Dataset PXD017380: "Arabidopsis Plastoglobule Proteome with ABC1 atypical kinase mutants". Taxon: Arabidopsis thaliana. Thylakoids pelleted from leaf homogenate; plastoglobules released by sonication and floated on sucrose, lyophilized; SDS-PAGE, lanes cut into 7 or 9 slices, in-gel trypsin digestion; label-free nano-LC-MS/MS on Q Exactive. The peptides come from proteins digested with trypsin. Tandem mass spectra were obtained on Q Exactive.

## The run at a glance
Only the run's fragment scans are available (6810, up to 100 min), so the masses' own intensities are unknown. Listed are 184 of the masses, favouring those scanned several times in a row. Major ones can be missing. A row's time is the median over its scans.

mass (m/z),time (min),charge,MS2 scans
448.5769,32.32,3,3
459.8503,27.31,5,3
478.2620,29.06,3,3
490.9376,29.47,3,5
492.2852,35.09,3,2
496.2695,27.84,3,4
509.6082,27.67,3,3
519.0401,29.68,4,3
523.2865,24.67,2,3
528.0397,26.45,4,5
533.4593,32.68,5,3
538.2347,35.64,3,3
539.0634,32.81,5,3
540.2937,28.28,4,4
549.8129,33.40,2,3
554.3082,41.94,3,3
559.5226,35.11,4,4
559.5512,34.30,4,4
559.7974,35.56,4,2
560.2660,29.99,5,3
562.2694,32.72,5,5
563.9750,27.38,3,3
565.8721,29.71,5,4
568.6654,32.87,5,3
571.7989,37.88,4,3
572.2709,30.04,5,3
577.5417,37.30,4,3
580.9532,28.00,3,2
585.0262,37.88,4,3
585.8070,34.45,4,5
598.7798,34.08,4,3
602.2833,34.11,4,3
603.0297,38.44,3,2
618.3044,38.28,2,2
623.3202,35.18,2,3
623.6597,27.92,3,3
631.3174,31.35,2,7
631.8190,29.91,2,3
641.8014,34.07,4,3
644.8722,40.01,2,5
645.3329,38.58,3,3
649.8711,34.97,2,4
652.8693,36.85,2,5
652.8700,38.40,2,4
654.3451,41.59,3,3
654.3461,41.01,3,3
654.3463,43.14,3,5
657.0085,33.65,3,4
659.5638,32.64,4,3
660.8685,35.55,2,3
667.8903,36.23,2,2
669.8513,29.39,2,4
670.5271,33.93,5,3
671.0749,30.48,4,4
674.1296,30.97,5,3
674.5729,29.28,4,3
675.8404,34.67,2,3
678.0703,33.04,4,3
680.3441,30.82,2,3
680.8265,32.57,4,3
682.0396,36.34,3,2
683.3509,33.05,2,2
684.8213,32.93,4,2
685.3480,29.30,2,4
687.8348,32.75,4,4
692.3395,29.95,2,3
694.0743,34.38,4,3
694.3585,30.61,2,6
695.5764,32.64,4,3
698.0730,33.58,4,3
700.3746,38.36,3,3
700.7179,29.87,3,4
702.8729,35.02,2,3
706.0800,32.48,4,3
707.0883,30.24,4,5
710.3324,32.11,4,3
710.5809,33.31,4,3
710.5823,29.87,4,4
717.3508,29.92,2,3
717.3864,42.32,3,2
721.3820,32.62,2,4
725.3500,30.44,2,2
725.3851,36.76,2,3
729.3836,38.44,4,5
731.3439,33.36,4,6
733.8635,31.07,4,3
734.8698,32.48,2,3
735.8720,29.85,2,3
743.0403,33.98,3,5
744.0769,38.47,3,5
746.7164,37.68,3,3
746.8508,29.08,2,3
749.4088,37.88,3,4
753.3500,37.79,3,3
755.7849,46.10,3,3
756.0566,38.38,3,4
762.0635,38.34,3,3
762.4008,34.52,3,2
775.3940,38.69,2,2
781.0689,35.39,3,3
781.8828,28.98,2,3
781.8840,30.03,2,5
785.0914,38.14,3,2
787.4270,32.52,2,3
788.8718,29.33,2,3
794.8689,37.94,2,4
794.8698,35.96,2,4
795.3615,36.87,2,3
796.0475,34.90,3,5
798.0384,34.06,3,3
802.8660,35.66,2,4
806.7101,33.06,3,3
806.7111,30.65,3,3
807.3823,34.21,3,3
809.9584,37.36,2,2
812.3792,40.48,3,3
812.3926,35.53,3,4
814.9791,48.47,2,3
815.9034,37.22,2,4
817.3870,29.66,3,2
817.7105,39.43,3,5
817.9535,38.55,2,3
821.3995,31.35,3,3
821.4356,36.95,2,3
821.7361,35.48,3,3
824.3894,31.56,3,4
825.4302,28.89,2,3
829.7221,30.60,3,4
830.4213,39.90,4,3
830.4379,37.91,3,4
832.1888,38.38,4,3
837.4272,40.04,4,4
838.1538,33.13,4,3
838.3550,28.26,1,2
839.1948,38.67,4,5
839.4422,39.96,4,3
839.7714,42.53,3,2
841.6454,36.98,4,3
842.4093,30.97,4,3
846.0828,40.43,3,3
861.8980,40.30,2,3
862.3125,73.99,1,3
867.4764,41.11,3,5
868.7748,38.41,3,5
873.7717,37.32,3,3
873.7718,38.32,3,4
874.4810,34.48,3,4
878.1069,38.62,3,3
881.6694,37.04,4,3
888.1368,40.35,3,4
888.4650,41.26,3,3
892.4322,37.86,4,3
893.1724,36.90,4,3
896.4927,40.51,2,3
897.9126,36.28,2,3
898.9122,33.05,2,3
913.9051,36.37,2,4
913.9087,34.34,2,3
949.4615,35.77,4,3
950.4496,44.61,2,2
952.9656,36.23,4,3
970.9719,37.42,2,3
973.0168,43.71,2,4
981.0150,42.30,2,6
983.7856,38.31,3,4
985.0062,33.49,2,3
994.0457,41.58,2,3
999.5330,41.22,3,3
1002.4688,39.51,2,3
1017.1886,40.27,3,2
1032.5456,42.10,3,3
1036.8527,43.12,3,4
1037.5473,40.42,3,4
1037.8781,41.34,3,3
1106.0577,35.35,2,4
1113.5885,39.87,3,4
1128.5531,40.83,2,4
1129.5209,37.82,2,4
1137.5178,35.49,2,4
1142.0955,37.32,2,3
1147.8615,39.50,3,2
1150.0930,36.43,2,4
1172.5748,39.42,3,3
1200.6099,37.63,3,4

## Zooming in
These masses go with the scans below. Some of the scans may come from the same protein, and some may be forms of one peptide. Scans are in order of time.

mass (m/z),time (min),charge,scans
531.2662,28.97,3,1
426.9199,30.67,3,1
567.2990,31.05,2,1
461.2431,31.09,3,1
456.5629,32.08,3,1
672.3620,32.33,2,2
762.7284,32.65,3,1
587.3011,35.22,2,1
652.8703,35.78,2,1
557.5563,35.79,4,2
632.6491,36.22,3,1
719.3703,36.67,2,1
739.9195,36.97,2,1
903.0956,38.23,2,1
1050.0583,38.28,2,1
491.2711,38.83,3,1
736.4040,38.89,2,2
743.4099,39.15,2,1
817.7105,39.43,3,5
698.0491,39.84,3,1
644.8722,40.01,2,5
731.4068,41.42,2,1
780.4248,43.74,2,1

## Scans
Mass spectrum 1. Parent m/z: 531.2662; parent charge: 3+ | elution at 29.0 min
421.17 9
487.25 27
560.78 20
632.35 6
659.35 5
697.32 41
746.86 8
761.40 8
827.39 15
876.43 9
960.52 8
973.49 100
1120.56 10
Peaks accounted for:
632.35,y5
761.40,y6
876.43,y7
973.49,y8
487.25,y8++
1120.56,y9
560.78,y9++
697.32,y12++
746.86,y13++
421.17,int(SGEF)
Interpretation: VVSGEFPDEKDLEK
Confidence: confident
Alternatives: none found
Source protein: Gamma-glutamyl peptidase 1 (GGP1, Q9M0A7)

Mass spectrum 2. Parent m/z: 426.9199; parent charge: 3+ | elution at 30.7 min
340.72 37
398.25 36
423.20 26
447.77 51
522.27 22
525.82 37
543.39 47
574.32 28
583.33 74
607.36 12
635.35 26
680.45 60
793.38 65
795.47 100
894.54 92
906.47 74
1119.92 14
Peaks accounted for:
543.39,y5
680.45,y6
340.72,y6++
795.47,y7
398.25,y7++
894.54,y8
447.77,y8++
525.82,y10++
583.33,y11++
793.38,b8
906.47,b9
574.32,y11-H2O++
423.20,int(DHGL)
Interpretation: IDGVVDHGLIIK
Confidence: confident
Alternatives: none found
Source protein: Probable ribose-5-phosphate isomerase 4, chloroplastic (RPI4, Q9FI13)

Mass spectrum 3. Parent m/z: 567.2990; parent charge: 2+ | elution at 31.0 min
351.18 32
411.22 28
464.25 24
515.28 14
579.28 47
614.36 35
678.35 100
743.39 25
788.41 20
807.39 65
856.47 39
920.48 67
Peaks accounted for:
464.25,y4
579.28,y5
678.35,y6
807.39,y7
920.48,y8
515.28,y5-CH4SO
614.36,y6-CH4SO
743.39,y7-CH4SO
856.47,y8-CH4SO
Interpretation: VNLEVDIM[Oxidation]GK
Confidence: confident
Alternatives: none found
Source protein: Riboflavin synthase (AT9943_LOCUS7240, A0A7G2E9R5)

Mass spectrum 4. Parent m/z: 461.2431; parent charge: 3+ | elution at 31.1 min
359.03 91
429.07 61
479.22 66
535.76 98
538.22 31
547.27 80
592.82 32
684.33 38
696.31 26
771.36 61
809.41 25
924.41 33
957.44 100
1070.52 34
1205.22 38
Peaks accounted for:
547.27,y5
684.33,y6
771.36,y7
957.44,y8
479.22,y8++
1070.52,y9
535.76,y9++
Interpretation: TPILWSHGIDDK
Confidence: probable
Alternatives: none found
Source protein: Probable carboxylesterase SOBER1-like (At4g22300, Q8GYK2)

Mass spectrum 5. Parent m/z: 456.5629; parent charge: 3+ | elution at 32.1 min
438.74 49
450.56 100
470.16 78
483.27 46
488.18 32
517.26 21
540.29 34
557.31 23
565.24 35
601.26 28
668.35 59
Peaks accounted for:
488.18,y4
601.26,y5
483.27,b4
540.29,b5
668.35,b6
517.26,b9++
470.16,y4-H2O
450.56,precursor-H2O+++
Interpretation: HVVFGQVIEGMK with an aluminium ion in place of three protons (+23.958 Da); the site is not settled
Confidence: probable
Alternatives: none found
Source protein: Peptidyl-prolyl cis-trans isomerase CYP20-3, chloroplastic (CYP20-3, P34791)

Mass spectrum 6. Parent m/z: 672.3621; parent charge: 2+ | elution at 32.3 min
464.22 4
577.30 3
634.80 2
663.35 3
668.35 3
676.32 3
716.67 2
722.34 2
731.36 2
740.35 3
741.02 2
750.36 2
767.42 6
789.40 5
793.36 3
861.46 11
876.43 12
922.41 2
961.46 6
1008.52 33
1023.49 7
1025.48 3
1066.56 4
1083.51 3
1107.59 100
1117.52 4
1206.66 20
Compared with scan 5, the neutral mass is about 23.96 Da lighter. Shared peaks include that scan's b6. Moved by the same mass: scan 5's y4 to 464.22, y5 to 577.30.
Peaks accounted for:
464.22,y4
577.30,y5
861.46,y8
1008.52,y9
1107.59,y10
1206.66,y11
668.35,b6
767.42,b7
1066.56,b10
663.35,precursor-H2O++
Interpretation: HVVFGQVIEGMK
Confidence: confident
Alternatives: none found
Source protein: Peptidyl-prolyl cis-trans isomerase CYP20-3, chloroplastic (CYP20-3, P34791)

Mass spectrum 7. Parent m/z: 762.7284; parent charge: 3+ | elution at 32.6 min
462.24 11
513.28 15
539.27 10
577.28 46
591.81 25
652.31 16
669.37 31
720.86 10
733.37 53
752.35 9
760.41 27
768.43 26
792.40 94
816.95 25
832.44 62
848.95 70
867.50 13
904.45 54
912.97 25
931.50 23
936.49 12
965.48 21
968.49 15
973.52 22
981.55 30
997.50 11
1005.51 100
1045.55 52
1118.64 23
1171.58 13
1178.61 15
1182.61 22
Peaks accounted for:
577.28,y5
733.37,y7
832.44,y8
931.50,y9
1045.55,y10
1182.61,y11
591.81,y11++
792.40,y16++
848.95,y17++
912.97,y18++
1005.51,y20++
462.24,b4
760.41,b7
904.45,b9
513.28,y5-CH4SO
669.37,y7-CH4SO
768.43,y8-CH4SO
981.55,y10-CH4SO
816.95,y17-CH4SO++
973.52,y20-CH4SO++
968.49,b19-H2O++
Interpretation: YLGQQLGSGSLHNVVGVPM[Oxidation]SAR
Confidence: confident
Alternatives: none found
Source protein: Probable ribose-5-phosphate isomerase 4, chloroplastic (RPI4, Q9FI13)

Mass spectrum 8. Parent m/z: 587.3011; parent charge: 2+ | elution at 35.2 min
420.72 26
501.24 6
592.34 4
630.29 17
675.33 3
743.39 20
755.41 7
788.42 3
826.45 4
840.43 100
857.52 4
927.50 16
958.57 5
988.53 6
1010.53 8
Peaks accounted for:
501.24,y3
630.29,y4
840.43,y6
420.72,y6++
1010.53,y8
Interpretation: YGIPLEYYR
Confidence: confident
Alternatives: none found
Source protein: Probable ribose-5-phosphate isomerase 4, chloroplastic (RPI4, Q9FI13)

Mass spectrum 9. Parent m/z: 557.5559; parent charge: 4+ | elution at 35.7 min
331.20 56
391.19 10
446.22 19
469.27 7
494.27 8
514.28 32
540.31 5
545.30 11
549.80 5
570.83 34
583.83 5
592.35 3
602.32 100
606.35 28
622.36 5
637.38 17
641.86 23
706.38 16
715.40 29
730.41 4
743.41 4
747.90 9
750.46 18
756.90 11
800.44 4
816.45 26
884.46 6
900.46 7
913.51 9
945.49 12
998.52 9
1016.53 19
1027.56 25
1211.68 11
Peaks accounted for:
331.20,y3
446.22,y4
545.30,y5
602.32,y6
715.40,y7
816.45,y8
945.49,y9
1016.53,y10
469.27,b4
750.46,b7
913.51,b8
1027.56,b9
514.28,b9++
570.83,b10++
1211.68,b11
606.35,b11++
641.86,b12++
706.38,b13++
756.90,b14++
998.52,y10-H2O
747.90,b14-H2O++
Interpretation: KKPDPAIYNLAAETLGVDPSK
Confidence: confident
Alternatives: none found
Source protein: CBBY-like protein (CBBY, Q94K71)

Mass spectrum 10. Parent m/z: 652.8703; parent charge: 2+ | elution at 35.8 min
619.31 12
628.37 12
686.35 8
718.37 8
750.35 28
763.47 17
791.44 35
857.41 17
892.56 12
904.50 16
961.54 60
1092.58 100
Peaks accounted for: no ion series assigned
Interpretation: no reliable match

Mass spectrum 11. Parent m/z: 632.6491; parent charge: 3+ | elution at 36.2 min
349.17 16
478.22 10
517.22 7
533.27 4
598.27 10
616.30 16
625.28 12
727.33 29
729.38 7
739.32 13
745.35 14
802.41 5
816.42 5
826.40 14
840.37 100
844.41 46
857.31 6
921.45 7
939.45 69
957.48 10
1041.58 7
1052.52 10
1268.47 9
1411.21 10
Peaks accounted for:
349.17,y3
478.22,y4
625.28,y5
739.32,y6
840.37,y7
939.45,y8
1052.52,y9
745.35,b7
844.41,b8
957.48,b9
727.33,b7-H2O
826.40,b8-H2O
816.42,a8
Interpretation: DLKEDGSVLVTNFESDK
Confidence: confident
Alternatives: none found
Source protein: 1-(5-phosphoribosyl)-5-[(5-phosphoribosylamino)methylideneamino] imidazole-4-carboxamide isomerase HISN3, chloroplastic (HISN3, O82782)

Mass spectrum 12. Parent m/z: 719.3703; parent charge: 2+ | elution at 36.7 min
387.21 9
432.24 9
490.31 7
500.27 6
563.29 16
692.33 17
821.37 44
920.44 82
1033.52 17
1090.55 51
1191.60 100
Peaks accounted for:
432.24,y4
563.29,y5
692.33,y6
821.37,y7
920.44,y8
1033.52,y9
1090.55,y10
1191.60,y11
387.21,b4-H2O
Interpretation: VFTGIVEEMGEVK
Confidence: confident
Alternatives: none found
Source protein: Riboflavin synthase (AT9943_LOCUS7240, A0A7G2E9R5)

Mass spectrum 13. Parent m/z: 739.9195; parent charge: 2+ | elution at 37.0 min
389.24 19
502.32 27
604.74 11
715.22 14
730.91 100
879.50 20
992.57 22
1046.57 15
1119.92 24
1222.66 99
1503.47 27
Peaks accounted for:
389.24,y3
502.32,y4
879.50,y7
992.57,y8
1222.66,y10
730.91,precursor-H2O++
Interpretation: QKTELFMVLIEK
Confidence: probable
Alternatives: none found
Source protein: CBBY-like protein (CBBY, Q94K71)

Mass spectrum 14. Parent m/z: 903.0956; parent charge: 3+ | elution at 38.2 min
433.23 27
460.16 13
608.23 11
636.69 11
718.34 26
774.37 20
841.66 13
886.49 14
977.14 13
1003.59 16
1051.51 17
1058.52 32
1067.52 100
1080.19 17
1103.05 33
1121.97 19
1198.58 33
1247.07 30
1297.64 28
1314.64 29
Peaks accounted for: no ion series assigned
Interpretation: not identified

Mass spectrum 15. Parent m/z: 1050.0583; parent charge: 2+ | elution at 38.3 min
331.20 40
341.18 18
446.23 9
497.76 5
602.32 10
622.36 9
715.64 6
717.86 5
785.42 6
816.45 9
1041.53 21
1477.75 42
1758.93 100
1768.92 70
Relative to scan 9, the neutral mass is about 128.09 Da lighter. The peaks in common include that scan's y3, y4, y6 and y8. Shifted by that mass: scan 9's b4 to 341.18 (b3 here), b7 to 622.36 (b6 here), b8 to 785.42 (b7 here).
Peaks accounted for:
331.20,y3
446.23,y4
602.32,y6
816.45,y8
1477.75,y14
1758.93,y17
341.18,b3
622.36,b6
785.42,b7
1768.92,b17
1041.53,precursor-NH3++
Interpretation: KPDPAIYNLAAETLGVDPSK
Confidence: probable
Alternatives: none found
Source protein: CBBY-like protein (CBBY, Q94K71)

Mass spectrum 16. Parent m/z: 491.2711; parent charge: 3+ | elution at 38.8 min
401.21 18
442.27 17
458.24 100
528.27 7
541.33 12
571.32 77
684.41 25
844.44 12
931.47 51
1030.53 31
Peaks accounted for:
401.21,y3
458.24,y4
571.32,y5
684.41,y6
844.44,y7
931.47,y8
1030.53,y9
442.27,b5
541.33,b6
Interpretation: AVSAIVSC[Carbamidomethyl]LLGPER
Confidence: confident
Alternatives: none found
Source protein: CBBY-like protein (CBBY, Q94K71)

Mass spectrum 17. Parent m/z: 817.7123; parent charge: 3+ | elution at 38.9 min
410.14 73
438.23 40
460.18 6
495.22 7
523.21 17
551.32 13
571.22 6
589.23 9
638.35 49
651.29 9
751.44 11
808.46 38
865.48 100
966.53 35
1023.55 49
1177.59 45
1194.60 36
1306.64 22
Peaks accounted for:
438.23,y4
551.32,y5
638.35,y6
751.44,y7
808.46,y8
865.48,y9
966.53,y10
1023.55,y11
1194.60,y13
410.14,b3
651.29,b5
1177.59,y13-NH3
1306.64,y14-NH3
Interpretation: DFM[Oxidation]IQGGDFTEGNGTGGISIYGAK
Confidence: probable
Alternatives: none found
Source protein: Peptidyl-prolyl cis-trans isomerase CYP20-3, chloroplastic (CYP20-3, P34791)

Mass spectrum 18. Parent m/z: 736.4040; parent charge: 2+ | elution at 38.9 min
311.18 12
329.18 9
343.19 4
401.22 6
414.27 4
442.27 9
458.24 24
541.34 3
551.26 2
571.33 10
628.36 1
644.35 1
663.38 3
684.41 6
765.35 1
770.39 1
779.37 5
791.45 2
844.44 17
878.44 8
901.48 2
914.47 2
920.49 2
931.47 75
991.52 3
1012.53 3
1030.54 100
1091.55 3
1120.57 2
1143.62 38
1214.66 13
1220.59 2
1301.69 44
Same neutral mass as scan 16, at another charge and at about the same time. Recurring here: that scan's b6, y3, y4, y5, y6, y7, y8 and y9.
Peaks accounted for:
401.22,y3
458.24,y4
571.33,y5
684.41,y6
844.44,y7
931.47,y8
1030.54,y9
1143.62,y10
1214.66,y11
1301.69,y12
329.18,b4
442.27,b5
541.34,b6
628.36,b7
901.48,b9
1012.53,y9-H2O
311.18,b4-H2O
770.39,b8-H2O
414.27,a5
Interpretation: AVSAIVSC[Carbamidomethyl]LLGPER
Confidence: confident
Alternatives: none found
Source protein: CBBY-like protein (CBBY, Q94K71)

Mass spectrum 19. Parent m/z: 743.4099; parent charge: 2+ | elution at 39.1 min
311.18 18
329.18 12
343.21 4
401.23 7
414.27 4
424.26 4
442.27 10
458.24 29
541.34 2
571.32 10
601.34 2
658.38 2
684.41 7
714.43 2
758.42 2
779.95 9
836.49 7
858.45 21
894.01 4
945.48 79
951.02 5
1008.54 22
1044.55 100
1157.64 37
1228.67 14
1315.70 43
Relative to scan 18, this peptide measures about 14.01 Da heavier. The peaks in common include scan 18's b4, b5, b6, y4, y5 and y6. Moved by the same mass: that scan's y7 to 858.45, y8 to 945.48, y9 to 1044.55, y10 to 1157.64, y11 to 1228.67.
Peaks accounted for:
458.24,y4
571.32,y5
684.41,y6
858.45,y7
945.48,y8
1044.55,y9
1157.64,y10
1228.67,y11
1315.70,y12
329.18,b4
442.27,b5
541.34,b6
424.26,b5-H2O
Interpretation: AVSAIVSC[Propionamide]LLGPER
Confidence: probable
Alternatives: none found
Source protein: CBBY-like protein (CBBY, Q94K71)

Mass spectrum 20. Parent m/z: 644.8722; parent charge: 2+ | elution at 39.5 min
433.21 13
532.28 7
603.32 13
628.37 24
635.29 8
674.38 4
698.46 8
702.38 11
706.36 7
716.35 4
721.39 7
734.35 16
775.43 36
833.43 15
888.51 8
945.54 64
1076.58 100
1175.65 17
Peaks accounted for:
628.37,y6
775.43,y7
888.51,y8
945.54,y9
1076.58,y10
1175.65,y11
Interpretation: IVMGLFGEVVPK
Confidence: confident
Alternatives: none found
Source protein: Peptidyl-prolyl cis-trans isomerase CYP20-3, chloroplastic (CYP20-3, P34791)

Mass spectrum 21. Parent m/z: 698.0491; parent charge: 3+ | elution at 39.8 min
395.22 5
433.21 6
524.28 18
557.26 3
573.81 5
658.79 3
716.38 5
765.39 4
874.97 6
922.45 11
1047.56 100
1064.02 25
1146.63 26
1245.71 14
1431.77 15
Peaks accounted for:
765.39,y6
1047.56,y8
524.28,y8++
1146.63,y9
573.81,y9++
1245.71,y10
1431.77,y12
716.38,y12++
874.97,y15++
433.21,int(FGEV)
Interpretation: IVMGLFGEVVPK[Carbamidomethyl]TVENFR
Confidence: possible
Alternatives: none found
Source protein: Peptidyl-prolyl cis-trans isomerase CYP20-3, chloroplastic (CYP20-3, P34791), if the peptide is right

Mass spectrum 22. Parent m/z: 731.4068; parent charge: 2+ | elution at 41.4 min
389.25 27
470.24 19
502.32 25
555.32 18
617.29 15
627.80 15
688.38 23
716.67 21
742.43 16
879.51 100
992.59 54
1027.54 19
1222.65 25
Against scan 13, this peptide measures about 17.03 Da lighter. The peaks in common include that scan's y3, y4, y7 and y8.
Peaks accounted for:
389.25,y3
502.32,y4
879.51,y7
992.59,y8
Interpretation: [Gln->pyro-Glu]-QKTELFMVLIEK
Confidence: probable
Alternatives: none found
Source protein: CBBY-like protein (CBBY, Q94K71)

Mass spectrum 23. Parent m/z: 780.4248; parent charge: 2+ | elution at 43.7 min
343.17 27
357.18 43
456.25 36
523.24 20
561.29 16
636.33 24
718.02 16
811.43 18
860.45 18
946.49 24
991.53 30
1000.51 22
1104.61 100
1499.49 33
Peaks accounted for:
523.24,y4
636.33,y5
991.53,y8
1104.61,y9
357.18,b3
456.25,b4
811.43,b7
860.45,y7-NH3
Interpretation: IDQVINQLLNDFK
Confidence: confident
Alternatives: none found
Source protein: (+)-neomenthol dehydrogenase (SDR1, Q9M2E2)

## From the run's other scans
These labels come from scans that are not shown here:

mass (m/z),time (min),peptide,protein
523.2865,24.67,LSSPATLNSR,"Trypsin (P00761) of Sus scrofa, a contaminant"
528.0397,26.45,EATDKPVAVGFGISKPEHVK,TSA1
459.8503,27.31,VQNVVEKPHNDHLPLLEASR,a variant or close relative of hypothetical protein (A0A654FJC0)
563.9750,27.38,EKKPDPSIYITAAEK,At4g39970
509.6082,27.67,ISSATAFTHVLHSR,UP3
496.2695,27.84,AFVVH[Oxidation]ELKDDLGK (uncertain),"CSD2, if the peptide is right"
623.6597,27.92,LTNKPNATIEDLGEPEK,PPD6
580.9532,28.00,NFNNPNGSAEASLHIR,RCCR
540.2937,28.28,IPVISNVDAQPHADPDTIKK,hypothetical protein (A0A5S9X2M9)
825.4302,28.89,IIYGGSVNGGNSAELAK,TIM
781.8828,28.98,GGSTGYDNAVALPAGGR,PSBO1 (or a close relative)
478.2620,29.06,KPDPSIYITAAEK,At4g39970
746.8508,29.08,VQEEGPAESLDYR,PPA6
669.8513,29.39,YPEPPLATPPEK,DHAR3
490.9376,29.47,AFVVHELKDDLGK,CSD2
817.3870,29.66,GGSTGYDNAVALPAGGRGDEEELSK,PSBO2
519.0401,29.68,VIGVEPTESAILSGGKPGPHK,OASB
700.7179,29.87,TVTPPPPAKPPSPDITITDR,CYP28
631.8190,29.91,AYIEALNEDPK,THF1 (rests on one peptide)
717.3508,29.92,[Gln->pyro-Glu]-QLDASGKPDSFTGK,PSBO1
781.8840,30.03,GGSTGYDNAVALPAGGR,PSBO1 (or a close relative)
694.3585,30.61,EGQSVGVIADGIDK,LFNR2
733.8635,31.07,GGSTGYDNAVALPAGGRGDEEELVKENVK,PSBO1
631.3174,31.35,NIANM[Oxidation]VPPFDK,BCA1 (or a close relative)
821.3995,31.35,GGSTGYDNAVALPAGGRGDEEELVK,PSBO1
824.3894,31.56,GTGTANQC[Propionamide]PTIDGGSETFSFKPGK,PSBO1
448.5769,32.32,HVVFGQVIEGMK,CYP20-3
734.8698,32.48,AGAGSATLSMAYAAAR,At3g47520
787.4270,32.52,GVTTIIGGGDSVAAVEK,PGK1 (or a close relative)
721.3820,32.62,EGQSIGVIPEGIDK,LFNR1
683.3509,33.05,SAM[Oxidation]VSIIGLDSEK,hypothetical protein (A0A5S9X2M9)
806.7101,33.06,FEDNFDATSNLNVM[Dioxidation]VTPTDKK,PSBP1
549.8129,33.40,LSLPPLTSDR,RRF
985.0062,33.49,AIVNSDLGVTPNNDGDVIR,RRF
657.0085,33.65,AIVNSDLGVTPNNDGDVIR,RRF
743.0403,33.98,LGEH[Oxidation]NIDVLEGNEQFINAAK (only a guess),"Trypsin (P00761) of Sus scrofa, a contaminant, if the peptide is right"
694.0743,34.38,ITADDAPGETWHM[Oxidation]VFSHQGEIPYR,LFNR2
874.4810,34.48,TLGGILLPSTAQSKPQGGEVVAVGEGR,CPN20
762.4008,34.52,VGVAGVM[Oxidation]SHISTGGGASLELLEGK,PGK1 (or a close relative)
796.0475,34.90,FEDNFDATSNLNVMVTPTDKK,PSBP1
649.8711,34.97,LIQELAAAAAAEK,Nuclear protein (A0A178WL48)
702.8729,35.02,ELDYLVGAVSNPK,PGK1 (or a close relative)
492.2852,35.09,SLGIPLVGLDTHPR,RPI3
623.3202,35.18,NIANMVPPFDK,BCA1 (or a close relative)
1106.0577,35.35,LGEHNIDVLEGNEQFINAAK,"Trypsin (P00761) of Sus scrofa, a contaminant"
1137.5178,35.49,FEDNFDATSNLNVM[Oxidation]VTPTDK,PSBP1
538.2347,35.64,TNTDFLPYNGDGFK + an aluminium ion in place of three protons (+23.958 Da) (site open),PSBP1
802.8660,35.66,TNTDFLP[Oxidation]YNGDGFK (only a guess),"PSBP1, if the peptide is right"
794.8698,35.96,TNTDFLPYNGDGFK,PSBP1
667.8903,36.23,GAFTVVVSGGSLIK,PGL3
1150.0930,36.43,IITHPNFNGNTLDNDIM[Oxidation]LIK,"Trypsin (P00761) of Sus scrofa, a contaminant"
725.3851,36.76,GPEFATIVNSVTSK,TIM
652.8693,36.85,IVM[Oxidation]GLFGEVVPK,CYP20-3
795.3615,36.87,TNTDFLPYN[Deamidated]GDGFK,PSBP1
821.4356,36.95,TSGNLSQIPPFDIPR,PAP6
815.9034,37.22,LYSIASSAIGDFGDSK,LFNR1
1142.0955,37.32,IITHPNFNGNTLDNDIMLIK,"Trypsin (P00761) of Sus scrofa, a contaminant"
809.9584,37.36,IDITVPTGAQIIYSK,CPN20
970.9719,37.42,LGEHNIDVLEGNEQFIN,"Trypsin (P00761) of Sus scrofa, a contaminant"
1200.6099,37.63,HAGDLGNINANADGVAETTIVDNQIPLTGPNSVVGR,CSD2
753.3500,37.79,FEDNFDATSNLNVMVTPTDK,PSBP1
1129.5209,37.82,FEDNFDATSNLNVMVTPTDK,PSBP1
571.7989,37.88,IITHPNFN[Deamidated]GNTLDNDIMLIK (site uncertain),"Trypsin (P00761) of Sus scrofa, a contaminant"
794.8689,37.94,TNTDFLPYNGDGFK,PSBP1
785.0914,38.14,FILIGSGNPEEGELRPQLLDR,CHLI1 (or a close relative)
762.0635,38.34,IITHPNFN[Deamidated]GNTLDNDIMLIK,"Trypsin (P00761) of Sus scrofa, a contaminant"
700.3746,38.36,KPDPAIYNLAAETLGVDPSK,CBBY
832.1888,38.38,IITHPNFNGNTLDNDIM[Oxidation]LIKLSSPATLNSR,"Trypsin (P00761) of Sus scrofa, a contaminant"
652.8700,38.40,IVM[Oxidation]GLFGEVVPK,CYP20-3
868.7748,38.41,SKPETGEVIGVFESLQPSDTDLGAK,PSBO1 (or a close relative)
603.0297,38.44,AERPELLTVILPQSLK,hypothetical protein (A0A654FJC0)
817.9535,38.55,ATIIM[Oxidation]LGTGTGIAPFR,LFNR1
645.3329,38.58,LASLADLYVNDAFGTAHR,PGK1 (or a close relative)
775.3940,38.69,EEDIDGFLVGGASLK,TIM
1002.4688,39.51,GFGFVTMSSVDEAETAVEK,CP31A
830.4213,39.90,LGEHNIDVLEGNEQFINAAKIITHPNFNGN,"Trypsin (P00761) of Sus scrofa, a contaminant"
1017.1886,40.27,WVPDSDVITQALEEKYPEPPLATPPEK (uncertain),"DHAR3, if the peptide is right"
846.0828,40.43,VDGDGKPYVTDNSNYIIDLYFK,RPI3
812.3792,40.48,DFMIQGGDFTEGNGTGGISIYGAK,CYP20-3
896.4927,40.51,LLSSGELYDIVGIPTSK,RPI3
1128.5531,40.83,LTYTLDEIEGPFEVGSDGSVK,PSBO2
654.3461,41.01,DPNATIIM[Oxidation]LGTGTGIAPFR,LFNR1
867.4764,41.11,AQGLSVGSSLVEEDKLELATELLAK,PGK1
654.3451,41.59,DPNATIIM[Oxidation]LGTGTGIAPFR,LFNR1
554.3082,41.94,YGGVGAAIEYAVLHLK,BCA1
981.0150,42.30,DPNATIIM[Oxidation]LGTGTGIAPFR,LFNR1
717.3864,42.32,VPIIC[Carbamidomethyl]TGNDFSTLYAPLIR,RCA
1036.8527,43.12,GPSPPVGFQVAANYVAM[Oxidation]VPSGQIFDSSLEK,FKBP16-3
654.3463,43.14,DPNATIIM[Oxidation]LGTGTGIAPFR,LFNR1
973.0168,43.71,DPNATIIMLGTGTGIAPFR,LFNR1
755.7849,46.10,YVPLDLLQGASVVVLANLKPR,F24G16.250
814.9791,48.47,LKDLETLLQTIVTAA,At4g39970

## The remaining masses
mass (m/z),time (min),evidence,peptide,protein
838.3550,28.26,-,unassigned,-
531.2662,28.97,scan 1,VVSGEFPDEKDLEK,GGP1
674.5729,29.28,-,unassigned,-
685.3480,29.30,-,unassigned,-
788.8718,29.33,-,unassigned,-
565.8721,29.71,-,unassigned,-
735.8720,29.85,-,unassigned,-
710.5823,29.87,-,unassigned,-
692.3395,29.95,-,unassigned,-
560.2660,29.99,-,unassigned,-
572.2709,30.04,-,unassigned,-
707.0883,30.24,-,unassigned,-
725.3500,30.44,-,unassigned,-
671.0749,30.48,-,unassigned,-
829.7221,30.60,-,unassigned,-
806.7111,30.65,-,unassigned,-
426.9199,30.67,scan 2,IDGVVDHGLIIK,RPI4
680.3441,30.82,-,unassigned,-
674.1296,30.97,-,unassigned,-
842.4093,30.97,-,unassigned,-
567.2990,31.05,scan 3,VNLEVDIM[Oxidation]GK,Riboflavin synthase (A0A7G2E9R5)
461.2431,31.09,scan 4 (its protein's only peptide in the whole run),TPILWSHGIDDK,At4g22300 (rests on one peptide)
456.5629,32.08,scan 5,HVVFGQVIEGMK with an aluminium ion in place of three protons (+23.958 Da) (unlocalised),CYP20-3
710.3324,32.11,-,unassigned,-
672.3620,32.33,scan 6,HVVFGQVIEGMK,CYP20-3
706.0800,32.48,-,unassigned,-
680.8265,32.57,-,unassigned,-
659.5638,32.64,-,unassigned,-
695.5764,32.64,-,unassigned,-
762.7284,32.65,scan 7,YLGQQLGSGSLHNVVGVPM[Oxidation]SAR,RPI4
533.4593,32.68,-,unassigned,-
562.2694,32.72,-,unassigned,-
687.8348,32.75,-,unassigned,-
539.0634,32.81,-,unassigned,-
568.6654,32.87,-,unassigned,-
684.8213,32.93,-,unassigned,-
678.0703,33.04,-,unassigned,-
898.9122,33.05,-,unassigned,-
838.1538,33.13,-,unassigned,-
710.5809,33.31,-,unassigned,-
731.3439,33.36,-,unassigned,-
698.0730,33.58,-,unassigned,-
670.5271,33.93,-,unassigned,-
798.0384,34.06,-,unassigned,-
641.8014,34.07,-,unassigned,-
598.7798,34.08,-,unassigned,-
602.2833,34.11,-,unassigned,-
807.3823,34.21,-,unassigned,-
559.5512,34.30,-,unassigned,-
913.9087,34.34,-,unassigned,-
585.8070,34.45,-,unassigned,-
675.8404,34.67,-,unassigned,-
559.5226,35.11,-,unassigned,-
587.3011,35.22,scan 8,YGIPLEYYR,RPI4
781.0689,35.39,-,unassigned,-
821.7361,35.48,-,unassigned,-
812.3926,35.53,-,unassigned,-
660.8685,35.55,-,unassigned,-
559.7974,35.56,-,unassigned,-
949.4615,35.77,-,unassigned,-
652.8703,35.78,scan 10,unassigned,-
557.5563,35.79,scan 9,KKPDPAIYNLAAETLGVDPSK,CBBY
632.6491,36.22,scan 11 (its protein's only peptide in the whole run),DLKEDGSVLVTNFESDK,HISN3 (rests on one peptide)
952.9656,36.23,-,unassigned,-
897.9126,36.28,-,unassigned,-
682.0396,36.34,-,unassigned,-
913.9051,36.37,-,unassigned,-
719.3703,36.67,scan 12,VFTGIVEEMGEVK,Riboflavin synthase (A0A7G2E9R5)
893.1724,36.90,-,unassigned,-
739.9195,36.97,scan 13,QKTELFMVLIEK,CBBY
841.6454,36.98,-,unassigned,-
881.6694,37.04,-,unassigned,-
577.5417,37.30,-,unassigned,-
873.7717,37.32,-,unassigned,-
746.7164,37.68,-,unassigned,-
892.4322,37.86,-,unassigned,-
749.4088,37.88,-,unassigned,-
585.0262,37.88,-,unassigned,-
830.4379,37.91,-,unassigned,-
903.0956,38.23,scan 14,unassigned,-
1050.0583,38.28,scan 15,KPDPAIYNLAAETLGVDPSK,CBBY
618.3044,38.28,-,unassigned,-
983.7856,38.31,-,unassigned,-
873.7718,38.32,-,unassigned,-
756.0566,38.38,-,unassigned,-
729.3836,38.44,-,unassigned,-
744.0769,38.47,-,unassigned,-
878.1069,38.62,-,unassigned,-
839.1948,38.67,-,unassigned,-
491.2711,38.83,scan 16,AVSAIVSC[Carbamidomethyl]LLGPER,CBBY
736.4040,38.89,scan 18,AVSAIVSC[Carbamidomethyl]LLGPER,CBBY
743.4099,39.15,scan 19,AVSAIVSC[Propionamide]LLGPER,CBBY
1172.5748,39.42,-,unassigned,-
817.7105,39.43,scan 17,DFM[Oxidation]IQGGDFTEGNGTGGISIYGAK,CYP20-3
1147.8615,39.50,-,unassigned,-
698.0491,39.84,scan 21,IVMGLFGEVVPK[Carbamidomethyl]TVENFR (only a guess),"CYP20-3, if the peptide is right"
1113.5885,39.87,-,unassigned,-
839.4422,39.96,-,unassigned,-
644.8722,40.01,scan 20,IVMGLFGEVVPK,CYP20-3
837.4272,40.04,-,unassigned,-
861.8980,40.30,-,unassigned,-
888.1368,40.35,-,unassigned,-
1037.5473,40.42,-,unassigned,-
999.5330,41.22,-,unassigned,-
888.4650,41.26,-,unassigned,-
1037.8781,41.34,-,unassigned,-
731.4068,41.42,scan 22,[Gln->pyro-Glu]-QKTELFMVLIEK,CBBY
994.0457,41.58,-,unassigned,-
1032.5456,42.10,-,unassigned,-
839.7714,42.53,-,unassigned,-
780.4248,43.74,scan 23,IDQVINQLLNDFK,SDR1
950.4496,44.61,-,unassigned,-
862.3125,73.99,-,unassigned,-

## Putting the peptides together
- Scans 2, 7 and 8: 3 peptides of Probable ribose-5-phosphate isomerase 4, chloroplastic (RPI4, Q9FI13). These scans cover residues 72-93, 101-109 and 249-260 of its 296 residues.
- Scans 3 and 12: 2 peptides of Riboflavin synthase (AT9943_LOCUS7240, A0A7G2E9R5). These scans cover residues 470-482 and 650-659 of its 677 residues.
- Scans 5, 6, 17 and 20: 3 peptides of Peptidyl-prolyl cis-trans isomerase CYP20-3, chloroplastic (CYP20-3, P34791). These scans cover residues 111-122, 150-173 and 217-228 of its 260 residues. Scan 21 may belong here too.
- Scans 9, 13, 15, 16, 18, 19 and 22: 4 peptides of CBBY-like protein (CBBY, Q94K71). These scans cover residues 160-171, 204-217 and 232-252 of its 319 residues.